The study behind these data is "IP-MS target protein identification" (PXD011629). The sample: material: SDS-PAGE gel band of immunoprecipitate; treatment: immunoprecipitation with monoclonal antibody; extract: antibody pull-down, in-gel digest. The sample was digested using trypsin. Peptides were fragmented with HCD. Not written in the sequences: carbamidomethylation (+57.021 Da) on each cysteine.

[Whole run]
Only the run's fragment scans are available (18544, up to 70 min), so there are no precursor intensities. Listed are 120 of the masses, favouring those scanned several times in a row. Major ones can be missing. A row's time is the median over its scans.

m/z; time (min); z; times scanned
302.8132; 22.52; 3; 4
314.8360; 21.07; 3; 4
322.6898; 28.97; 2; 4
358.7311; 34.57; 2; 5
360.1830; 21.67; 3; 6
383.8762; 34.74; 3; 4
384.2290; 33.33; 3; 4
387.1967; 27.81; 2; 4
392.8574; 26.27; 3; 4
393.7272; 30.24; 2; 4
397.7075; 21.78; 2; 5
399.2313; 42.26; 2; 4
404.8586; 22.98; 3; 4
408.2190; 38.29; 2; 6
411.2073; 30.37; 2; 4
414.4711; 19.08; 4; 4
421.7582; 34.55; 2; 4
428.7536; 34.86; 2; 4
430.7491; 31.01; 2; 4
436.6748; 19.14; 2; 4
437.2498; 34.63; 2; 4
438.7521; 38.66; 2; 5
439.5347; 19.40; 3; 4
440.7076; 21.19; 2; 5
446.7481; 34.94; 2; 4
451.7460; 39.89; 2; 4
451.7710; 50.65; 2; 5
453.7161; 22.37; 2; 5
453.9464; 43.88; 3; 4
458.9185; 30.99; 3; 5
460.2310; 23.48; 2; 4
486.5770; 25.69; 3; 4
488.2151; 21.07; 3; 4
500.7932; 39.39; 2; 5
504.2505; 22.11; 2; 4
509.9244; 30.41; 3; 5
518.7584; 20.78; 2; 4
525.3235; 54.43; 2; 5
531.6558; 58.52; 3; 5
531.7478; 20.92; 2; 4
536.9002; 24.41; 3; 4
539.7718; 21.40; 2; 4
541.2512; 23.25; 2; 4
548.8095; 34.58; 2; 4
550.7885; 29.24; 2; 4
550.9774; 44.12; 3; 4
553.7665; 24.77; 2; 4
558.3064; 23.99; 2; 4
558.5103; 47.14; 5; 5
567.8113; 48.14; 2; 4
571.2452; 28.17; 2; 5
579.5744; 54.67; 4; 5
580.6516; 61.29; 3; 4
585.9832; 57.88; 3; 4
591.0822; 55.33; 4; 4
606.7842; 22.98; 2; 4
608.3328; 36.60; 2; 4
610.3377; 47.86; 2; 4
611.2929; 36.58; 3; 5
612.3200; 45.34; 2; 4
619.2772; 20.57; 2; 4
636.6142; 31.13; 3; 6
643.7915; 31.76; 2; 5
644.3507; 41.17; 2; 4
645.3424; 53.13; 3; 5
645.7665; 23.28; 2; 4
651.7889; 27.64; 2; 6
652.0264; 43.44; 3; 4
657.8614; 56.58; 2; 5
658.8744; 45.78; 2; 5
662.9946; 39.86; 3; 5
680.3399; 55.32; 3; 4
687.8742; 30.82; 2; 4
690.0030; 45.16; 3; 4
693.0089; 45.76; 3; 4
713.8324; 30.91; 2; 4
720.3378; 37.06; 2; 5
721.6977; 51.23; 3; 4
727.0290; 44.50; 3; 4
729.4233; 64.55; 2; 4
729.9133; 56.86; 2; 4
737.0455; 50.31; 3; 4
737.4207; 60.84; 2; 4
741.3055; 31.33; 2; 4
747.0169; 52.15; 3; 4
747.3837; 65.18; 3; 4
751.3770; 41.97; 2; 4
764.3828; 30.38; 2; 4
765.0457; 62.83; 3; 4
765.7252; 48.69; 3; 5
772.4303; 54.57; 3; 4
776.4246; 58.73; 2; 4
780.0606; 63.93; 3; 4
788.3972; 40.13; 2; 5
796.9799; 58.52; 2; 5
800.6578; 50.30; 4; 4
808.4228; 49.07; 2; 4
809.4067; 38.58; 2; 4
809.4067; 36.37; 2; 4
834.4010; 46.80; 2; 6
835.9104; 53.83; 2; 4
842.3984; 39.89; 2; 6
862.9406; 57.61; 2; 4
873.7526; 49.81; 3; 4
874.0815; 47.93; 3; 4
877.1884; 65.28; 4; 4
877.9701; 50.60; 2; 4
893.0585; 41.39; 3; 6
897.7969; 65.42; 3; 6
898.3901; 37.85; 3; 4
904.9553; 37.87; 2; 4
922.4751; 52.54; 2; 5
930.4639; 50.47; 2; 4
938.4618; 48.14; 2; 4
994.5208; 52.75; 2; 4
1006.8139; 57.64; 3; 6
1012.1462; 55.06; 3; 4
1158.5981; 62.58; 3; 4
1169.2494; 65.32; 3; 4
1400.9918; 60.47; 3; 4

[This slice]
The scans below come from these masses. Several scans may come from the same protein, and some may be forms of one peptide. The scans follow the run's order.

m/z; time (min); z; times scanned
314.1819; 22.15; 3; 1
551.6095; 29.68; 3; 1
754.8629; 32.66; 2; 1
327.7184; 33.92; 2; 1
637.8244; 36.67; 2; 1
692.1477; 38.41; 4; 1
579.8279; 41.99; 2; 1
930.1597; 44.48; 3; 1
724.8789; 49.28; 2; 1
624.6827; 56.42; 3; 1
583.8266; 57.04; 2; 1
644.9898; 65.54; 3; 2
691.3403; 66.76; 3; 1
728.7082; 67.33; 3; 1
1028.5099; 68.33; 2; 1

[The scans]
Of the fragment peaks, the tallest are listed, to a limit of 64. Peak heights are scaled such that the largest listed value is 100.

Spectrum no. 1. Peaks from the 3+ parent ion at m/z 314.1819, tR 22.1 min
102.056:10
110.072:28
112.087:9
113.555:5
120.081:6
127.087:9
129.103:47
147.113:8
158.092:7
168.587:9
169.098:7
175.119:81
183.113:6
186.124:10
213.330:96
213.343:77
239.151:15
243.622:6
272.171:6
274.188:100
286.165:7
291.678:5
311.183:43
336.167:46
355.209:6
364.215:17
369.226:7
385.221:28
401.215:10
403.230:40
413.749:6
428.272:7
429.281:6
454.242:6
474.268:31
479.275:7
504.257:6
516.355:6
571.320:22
Sequences that fit:
1. NVRPAEVR, very strong
Source protein: Nuclear pore membrane glycoprotein 210 (NUP210, Q8TEM1, Homo sapiens)
Fragment annotation:
Imm-E: 102.056
Imm-R-NH3: 112.087
y1-NH3: 158.092
int PA: 169.098
y1: 175.119
a2: 186.124
y2: 274.188
y5²⁺: 286.165
y6-H2O²⁺: 355.209
y6²⁺: 364.215
y3-H2O: 385.221
y3: 403.230
y7²⁺: 413.749
int RPAE: 454.242
y4: 474.268
y5: 571.320

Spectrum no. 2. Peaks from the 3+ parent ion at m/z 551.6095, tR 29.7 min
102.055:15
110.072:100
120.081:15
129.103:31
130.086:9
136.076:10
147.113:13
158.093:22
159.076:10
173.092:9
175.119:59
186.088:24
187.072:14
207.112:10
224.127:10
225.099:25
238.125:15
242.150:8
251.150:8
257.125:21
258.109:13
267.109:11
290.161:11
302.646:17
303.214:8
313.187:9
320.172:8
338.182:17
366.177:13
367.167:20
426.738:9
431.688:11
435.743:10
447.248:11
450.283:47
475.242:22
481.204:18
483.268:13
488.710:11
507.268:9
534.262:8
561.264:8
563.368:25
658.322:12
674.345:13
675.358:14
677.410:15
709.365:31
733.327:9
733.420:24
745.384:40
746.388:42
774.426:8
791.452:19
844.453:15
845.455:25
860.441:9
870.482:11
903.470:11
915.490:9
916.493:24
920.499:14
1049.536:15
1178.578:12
Sequences that fit:
1. HSLHEEENNIFKR, very strong
Source protein: 5-cytosine rRNA methyltransferase NSUN4 (NSUN4, Q96CB9, Homo sapiens)
Fragment annotation:
Imm-E: 102.055
Imm-H: 110.072
Imm-F: 120.081
y1-NH3: 158.093
y1: 175.119
b2: 225.099
b4²⁺: 238.125
int LH: 251.150
int HE: 267.109
b5²⁺: 302.646
y2: 303.214
b3-H2O: 320.172
b3: 338.182
b6²⁺: 367.167
b7²⁺: 431.688
a4: 447.248
y3: 450.283
b4: 475.242
b8²⁺: 488.710
y4: 563.368
y10²⁺: 658.322
y5: 677.410
b6: 733.327
y6-NH3: 774.426
y6: 791.452
y7-NH3: 903.470
y7: 920.499
y8: 1049.536
y9: 1178.578
Looks chimeric with: NAAVALQEER (2+), giving b2 186.088, b3 257.125, y4 561.264, y5 674.345, y6 745.384, y7 844.453, y8 915.490

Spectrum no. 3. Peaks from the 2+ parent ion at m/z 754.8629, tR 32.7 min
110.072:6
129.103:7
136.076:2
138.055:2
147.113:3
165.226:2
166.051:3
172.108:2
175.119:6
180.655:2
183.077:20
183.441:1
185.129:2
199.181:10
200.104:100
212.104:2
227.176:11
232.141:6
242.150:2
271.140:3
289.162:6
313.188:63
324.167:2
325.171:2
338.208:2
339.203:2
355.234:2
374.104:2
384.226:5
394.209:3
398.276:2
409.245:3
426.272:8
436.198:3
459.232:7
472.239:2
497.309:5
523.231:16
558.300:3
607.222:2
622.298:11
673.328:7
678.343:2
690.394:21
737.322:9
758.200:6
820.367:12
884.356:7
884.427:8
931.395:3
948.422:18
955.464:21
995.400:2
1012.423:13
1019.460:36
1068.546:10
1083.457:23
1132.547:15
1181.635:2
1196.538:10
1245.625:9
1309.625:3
Sequences that fit:
1. AQLLAQM(+15.99)DVSM(+15.99)GGR, very strong
Source protein: ATP-dependent zinc metalloprotease YME1L1 (YME1L1, Q96TA2, Homo sapiens)
Fragment annotation:
a2: 172.108
y1: 175.119
b2-NH3: 183.077
int LA: 185.129
int LL-CO: 199.181
b2: 200.104
int LL: 227.176
y2: 232.141
int QL: 242.150
y3: 289.162
b3: 313.188
int QLL: 355.234
a4: 398.276
b4-NH3: 409.245
b4: 426.272
y4: 436.198
y5-CH4SO: 459.232
b5: 497.309
y5: 523.231
y6-CH4SO: 558.300
y6: 622.298
y7-CH4SO: 673.328
y7: 737.322
y8-CH4SO: 820.367
y8: 884.356
y9-CH4SO: 948.422
y9-NH3: 995.400
y9: 1012.423
y10-CH4SO: 1019.460
y10: 1083.457
y11-CH4SO: 1132.547
y11: 1196.538
y12-CH4SO: 1245.625
y12: 1309.625

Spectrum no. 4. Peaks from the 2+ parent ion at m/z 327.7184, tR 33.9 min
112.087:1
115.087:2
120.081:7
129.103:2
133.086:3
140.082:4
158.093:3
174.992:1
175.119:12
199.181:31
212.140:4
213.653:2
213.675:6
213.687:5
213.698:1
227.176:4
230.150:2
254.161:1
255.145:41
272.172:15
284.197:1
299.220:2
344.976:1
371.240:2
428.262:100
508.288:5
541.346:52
Sequences that fit: no confident match

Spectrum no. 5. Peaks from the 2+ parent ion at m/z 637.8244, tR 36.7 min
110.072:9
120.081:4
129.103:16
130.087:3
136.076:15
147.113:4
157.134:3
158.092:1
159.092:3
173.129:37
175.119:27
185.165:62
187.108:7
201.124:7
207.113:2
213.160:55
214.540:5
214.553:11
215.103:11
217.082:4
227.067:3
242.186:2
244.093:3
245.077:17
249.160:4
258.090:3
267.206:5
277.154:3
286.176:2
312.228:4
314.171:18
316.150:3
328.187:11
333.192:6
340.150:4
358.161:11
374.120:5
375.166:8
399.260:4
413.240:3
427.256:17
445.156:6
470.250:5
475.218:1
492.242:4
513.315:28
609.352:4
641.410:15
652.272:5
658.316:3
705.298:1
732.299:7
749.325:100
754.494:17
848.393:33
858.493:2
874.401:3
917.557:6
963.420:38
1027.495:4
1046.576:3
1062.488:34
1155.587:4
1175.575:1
Sequences that fit:
1. VLVDVPCTTDR, very strong
Source protein: 5-cytosine rRNA methyltransferase NSUN4 (NSUN4, Q96CB9, Homo sapiens)
Fragment annotation:
y1-NH3: 158.092
y1: 175.119
a2: 185.165
int VD-CO: 187.108
b2: 213.160
int VD: 215.103
int TD: 217.082
int PC: 258.090
b3: 312.228
int VDV: 314.171
int LVD: 328.187
y6²⁺: 375.166
a4: 399.260
b4: 427.256
y4-NH3: 475.218
y4: 492.242
y5: 652.272
y6-NH3: 732.299
y6: 749.325
y7: 848.393
y8: 963.420
y9: 1062.488
y10: 1175.575

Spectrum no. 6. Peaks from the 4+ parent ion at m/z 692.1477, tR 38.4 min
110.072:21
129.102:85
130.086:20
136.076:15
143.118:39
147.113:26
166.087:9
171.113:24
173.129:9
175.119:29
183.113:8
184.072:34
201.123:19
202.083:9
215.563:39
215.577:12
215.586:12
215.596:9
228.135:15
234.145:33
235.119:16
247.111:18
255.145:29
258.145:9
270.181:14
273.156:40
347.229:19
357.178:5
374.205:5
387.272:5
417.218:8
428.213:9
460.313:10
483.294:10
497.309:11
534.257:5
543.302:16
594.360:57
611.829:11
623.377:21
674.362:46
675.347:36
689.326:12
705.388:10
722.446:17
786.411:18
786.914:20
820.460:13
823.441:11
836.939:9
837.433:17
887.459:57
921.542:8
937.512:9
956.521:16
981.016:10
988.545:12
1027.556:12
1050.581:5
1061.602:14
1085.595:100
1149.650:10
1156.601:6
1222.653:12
Sequences that fit:
1. GLVM(+15.99)VKPGSIKPHQKVEAQVYILSK, very strong
Source protein: Elongation factor Tu, mitochondrial (TUFM, P49411, Homo sapiens)
Fragment annotation:
Imm-H: 110.072
y1-H2O: 129.102
y1-NH3: 130.086
Imm-Y: 136.076
a2: 143.118
y1: 147.113
b2: 171.113
y2: 234.145
int GSI: 258.145
b3: 270.181
y3: 347.229
b4: 417.218
int VEAQ: 428.213
y4: 460.313
int PGSIK: 483.294
y5: 623.377
y6: 722.446
y14²⁺: 820.460
y8: 921.542
y9: 1050.581
y19²⁺: 1061.602
y10: 1149.650
Looks chimeric with: GSGVTTYSVHPGTVQSELVR (3+), giving y1 175.119, b3 202.083, y3 387.272, y9 988.545, y10 1085.595, y11 1222.653

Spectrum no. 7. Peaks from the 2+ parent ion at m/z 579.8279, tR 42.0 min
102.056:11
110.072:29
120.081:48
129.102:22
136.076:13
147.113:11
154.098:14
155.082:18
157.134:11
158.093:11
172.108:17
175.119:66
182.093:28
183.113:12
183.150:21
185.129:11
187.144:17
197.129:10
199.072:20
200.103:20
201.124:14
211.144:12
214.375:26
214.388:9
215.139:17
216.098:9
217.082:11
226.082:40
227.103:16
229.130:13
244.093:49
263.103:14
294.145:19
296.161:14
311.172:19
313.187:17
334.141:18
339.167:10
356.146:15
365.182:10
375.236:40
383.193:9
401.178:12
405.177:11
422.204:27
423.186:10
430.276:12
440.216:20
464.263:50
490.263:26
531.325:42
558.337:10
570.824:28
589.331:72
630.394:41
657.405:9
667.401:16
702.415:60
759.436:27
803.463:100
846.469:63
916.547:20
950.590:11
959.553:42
Sequences that fit:
1. QALSEVTAALR, very strong
Source protein: Stromal interaction molecule 1 (STIM1, Q13586, Homo sapiens)
Fragment annotation:
Imm-E: 102.056
y1-NH3: 158.093
a2: 172.108
y1: 175.119
b2-H2O: 182.093
b2: 200.103
b3-NH3: 296.161
b3: 313.187
b4-NH3: 383.193
y4: 430.276
y5: 531.325
prec-H2O²⁺: 570.824
y6: 630.394
y7: 759.436
y8: 846.469
y9: 959.553

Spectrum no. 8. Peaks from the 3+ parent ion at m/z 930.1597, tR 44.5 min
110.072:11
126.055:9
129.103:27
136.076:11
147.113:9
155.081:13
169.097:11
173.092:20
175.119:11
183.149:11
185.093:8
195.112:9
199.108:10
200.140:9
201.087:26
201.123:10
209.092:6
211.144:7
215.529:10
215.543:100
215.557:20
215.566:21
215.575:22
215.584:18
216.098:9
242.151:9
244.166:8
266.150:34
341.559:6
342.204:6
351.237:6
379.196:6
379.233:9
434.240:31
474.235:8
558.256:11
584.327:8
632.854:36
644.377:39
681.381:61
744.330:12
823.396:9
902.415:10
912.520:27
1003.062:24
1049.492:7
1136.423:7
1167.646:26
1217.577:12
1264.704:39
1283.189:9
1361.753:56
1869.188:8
Sequences that fit:
1. EPPPAYEPPAPAPLPPPSAPSLQPSRK, strong
Source protein: Secretory carrier-associated membrane protein 3 (SCAMP3, O14828, Homo sapiens)
Fragment annotation:
y1-H2O: 129.103
Imm-Y: 136.076
y1: 147.113
a2: 199.108
b2-H2O: 209.092
int PPA: 266.150
int PPPS: 379.196
int PAPL: 379.233
int PPAPA: 434.240
b5-H2O: 474.235
int PPAYE: 558.256
y11²⁺: 584.327
y12²⁺: 632.854
y13²⁺: 681.381
y8: 912.520
y20²⁺: 1003.062
b10: 1049.492
y11: 1167.646
b12: 1217.577
y12: 1264.704
y13: 1361.753

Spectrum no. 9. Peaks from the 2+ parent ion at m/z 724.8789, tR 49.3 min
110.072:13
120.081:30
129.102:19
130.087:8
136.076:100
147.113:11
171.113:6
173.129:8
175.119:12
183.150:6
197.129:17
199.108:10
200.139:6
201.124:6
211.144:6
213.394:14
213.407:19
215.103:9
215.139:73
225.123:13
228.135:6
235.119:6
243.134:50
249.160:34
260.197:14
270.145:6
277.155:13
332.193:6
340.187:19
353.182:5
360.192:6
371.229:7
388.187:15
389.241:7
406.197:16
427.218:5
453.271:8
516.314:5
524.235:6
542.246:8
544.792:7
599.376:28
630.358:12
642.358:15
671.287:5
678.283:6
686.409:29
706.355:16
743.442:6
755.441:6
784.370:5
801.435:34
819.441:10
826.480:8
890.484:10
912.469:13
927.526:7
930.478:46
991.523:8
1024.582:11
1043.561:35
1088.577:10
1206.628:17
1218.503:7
Sequences that fit:
1. ELYLEDSPLELK, very strong
Source protein: Nuclear pore membrane glycoprotein 210 (NUP210, Q8TEM1, Homo sapiens)
Fragment annotation:
y1-H2O: 129.102
y1-NH3: 130.087
Imm-Y: 136.076
y1: 147.113
int PL-CO: 183.150
int PL: 211.144
a2: 215.139
b2-H2O: 225.123
b2: 243.134
int LY-CO: 249.160
y2: 260.197
int LY: 277.155
int PLE: 340.187
y3-H2O: 371.229
b3-H2O: 388.187
y3: 389.241
b3: 406.197
int SPLE: 427.218
int PLEL: 453.271
y5: 599.376
y6: 686.409
y7: 801.435
y8-H2O: 912.469
y8: 930.478
y9: 1043.561
y10: 1206.628

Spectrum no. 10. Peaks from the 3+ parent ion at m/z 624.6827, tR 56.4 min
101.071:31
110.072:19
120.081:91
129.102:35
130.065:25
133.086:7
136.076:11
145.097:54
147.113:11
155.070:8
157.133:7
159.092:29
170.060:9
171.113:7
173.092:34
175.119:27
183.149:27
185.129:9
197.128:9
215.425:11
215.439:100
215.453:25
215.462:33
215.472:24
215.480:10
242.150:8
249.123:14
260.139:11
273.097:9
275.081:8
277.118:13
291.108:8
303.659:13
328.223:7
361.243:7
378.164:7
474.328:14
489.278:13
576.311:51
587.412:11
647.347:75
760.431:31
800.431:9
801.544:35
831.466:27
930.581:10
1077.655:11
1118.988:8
Sequences that fit:
1. TWDKVAVLQALASTVNR, strong
Source protein: Small ribosomal subunit protein mS39 (PTCD3, Q96EY7, Homo sapiens)
Fragment annotation:
Imm-Q: 101.071
Imm-W: 159.092
y1: 175.119
a2: 260.139
y4: 489.278
y5: 576.311
y6: 647.347
y7: 760.431
b7: 800.431
y8: 831.466

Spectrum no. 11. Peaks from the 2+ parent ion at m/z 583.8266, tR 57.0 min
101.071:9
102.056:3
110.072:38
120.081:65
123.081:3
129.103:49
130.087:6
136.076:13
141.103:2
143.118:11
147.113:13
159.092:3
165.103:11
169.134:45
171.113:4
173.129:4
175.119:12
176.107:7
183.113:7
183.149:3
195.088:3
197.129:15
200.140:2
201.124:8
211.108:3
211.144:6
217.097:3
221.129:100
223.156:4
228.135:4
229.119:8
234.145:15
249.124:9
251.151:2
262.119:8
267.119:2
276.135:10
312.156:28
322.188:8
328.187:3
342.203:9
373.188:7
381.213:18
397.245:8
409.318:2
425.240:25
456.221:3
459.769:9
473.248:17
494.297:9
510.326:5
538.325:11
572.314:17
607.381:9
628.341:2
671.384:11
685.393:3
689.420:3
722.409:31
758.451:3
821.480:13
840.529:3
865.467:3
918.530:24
Sequences that fit:
1. TFPVDILFSK, very strong
Source protein: Pre-mRNA-splicing factor ATP-dependent RNA helicase PRP16 (DHX38, Q92620, Homo sapiens)
Fragment annotation:
Imm-F: 120.081
y1-H2O: 129.103
y1-NH3: 130.087
y1: 147.113
int PV-CO: 169.134
int PV: 197.129
int DI-CO: 201.124
a2: 221.129
int DI: 229.119
y2: 234.145
b2: 249.124
int PVD: 312.156
int VDI: 328.187
int DIL: 342.203
y3: 381.213
int PVDI: 425.240
y8²⁺: 459.769
y4: 494.297
int PVDIL: 538.325
y5: 607.381
int PVDILF: 685.393
y6: 722.409
y7: 821.480
y8: 918.530

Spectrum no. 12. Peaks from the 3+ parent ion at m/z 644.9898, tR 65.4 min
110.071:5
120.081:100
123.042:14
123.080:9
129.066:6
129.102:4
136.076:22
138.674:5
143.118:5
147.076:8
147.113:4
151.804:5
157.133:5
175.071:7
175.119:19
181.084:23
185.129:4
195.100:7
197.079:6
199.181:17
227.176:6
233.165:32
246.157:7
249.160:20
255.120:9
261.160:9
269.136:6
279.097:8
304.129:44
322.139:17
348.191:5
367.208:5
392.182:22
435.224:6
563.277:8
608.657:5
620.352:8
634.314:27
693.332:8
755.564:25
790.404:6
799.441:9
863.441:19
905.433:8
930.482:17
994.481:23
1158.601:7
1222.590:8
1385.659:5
Sequences that fit:
1. SSFIIYDIMNELM(+15.99)GKR, very strong
Source protein: Small ribosomal subunit protein mS39 (PTCD3, Q96EY7, Homo sapiens)
Fragment annotation:
Imm-F: 120.081
Imm-Y: 136.076
a2: 147.076
b2: 175.071
y1: 175.119
int II-CO: 199.181
int II: 227.176
int FI-CO: 233.165
int FI: 261.160
int YD: 279.097
b3-H2O: 304.129
b3: 322.139
int SFI: 348.191
int IYD: 392.182
b4: 435.224
y5: 620.352
y11²⁺: 693.332
y7-CH4SO: 799.441
y7: 863.441
y8-CH4SO: 930.482
y8: 994.481
y10-CH4SO: 1158.601
y10: 1222.590
y11: 1385.659

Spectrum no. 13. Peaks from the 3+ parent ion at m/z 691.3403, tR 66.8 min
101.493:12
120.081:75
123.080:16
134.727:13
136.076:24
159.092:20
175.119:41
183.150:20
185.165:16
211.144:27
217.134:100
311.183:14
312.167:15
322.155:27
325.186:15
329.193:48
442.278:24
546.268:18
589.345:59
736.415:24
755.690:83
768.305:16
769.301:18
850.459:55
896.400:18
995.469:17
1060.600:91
Sequences that fit:
1. WYAEAM(+15.99)PFPLNFFLPGR, very strong
Source protein: Metaxin-1 (MTX1, Q13505, Homo sapiens)
Fragment annotation:
Imm-F: 120.081
Imm-Y: 136.076
Imm-W: 159.092
y1: 175.119
int PL-CO: 183.150
int PL: 211.144
y3-H2O: 311.183
y3-NH3: 312.167
a2: 322.155
int PLN: 325.186
y3: 329.193
y4: 442.278
y5: 589.345
y6: 736.415
b6: 768.305
y7: 850.459
y9: 1060.600

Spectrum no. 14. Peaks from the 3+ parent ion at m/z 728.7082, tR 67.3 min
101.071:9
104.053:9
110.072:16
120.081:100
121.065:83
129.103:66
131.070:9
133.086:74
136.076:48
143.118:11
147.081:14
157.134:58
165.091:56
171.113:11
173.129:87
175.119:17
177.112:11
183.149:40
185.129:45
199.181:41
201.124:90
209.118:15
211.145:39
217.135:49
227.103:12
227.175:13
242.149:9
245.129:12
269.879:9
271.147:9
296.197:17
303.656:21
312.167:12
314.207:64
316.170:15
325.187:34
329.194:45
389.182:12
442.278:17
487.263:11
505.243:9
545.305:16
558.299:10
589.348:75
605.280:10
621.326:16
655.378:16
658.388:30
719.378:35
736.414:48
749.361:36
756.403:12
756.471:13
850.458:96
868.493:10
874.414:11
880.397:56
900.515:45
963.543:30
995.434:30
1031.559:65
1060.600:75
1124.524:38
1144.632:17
Against scan 13, this peptide measures about 112.10 Da heavier. The peaks in common include scan 13's y1, y3, y4, y5, y6, y7 and y9. Moved by the same mass: scan 13's b6 to 880.397 (b7 here).
Sequences that fit:
1. KWYAEAMPFPLNFFLPGR, very strong
Source protein: Metaxin-1 (MTX1, Q13505, Homo sapiens)
Fragment annotation:
Imm-M: 104.053
Imm-F: 120.081
Imm-Y: 136.076
y1: 175.119
y3-NH3: 312.167
int PLN: 325.187
y3: 329.194
y4: 442.278
y5: 589.348
y6: 736.414
b6: 749.361
y7: 850.458
b7: 880.397
y8: 963.543
y9: 1060.600
b9: 1124.524

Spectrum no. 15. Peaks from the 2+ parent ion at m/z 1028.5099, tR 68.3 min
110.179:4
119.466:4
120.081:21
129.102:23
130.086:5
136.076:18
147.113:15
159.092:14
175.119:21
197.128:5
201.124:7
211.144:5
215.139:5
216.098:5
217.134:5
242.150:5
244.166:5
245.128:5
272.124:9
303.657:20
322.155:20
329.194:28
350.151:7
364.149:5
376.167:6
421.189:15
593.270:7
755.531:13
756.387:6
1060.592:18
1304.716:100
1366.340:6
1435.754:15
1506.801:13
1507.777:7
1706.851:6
Against scan 13, the neutral mass is about 15.99 Da lighter. The peaks in common include scan 13's y1, y3 and y9.
Sequences that fit:
1. WYAEAMPFPLNFFLPGR, very strong
Source protein: Metaxin-1 (MTX1, Q13505, Homo sapiens)
Fragment annotation:
Imm-F: 120.081
Imm-Y: 136.076
Imm-W: 159.092
y1: 175.119
int PL: 211.144
int PF-CO: 217.134
int PF: 245.128
int AEA: 272.124
a2: 322.155
y3: 329.194
b2: 350.151
int YAE: 364.149
int MPF: 376.167
b3: 421.189
y9: 1060.592
y11: 1304.716
y12: 1435.754
y13: 1506.801

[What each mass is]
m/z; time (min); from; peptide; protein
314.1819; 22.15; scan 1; NVRPAEVR; NUP210
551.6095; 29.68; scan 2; HSLHEEENNIFKR; NSUN4
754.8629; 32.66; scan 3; AQLLAQM(+15.99)DVSM(+15.99)GGR; YME1L1
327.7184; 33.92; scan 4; unknown; -
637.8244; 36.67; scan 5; VLVDVPCTTDR; NSUN4
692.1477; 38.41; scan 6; GLVM(+15.99)VKPGSIKPHQKVEAQVYILSK; TUFM
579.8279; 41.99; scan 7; QALSEVTAALR; STIM1
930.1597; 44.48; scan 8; EPPPAYEPPAPAPLPPPSAPSLQPSRK; SCAMP3
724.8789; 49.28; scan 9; ELYLEDSPLELK; NUP210
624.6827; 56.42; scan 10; TWDKVAVLQALASTVNR; PTCD3
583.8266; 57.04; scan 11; TFPVDILFSK; DHX38
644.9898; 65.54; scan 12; SSFIIYDIMNELM(+15.99)GKR; PTCD3
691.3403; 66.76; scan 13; WYAEAM(+15.99)PFPLNFFLPGR; MTX1
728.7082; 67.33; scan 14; KWYAEAMPFPLNFFLPGR; MTX1
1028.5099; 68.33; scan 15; WYAEAMPFPLNFFLPGR; MTX1

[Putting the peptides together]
- Scans 1 and 9: 2 peptides of Nuclear pore membrane glycoprotein 210 (NUP210, Q8TEM1, Homo sapiens). These scans cover residues 127-138 and 229-236 of its 1887 residues.
- Scans 2 and 5: 2 peptides of 5-cytosine rRNA methyltransferase NSUN4 (NSUN4, Q96CB9, Homo sapiens). These scans cover residues 252-275 of its 384 residues.
- Scans 10 and 12: 2 peptides of Small ribosomal subunit protein mS39 (PTCD3, Q96EY7, Homo sapiens). These scans cover residues 64-80 and 389-404 of its 689 residues.
- Scans 13, 14 and 15: 2 peptides of Metaxin-1 (MTX1, Q13505, Homo sapiens). These scans cover residues 274-291 of its 466 residues.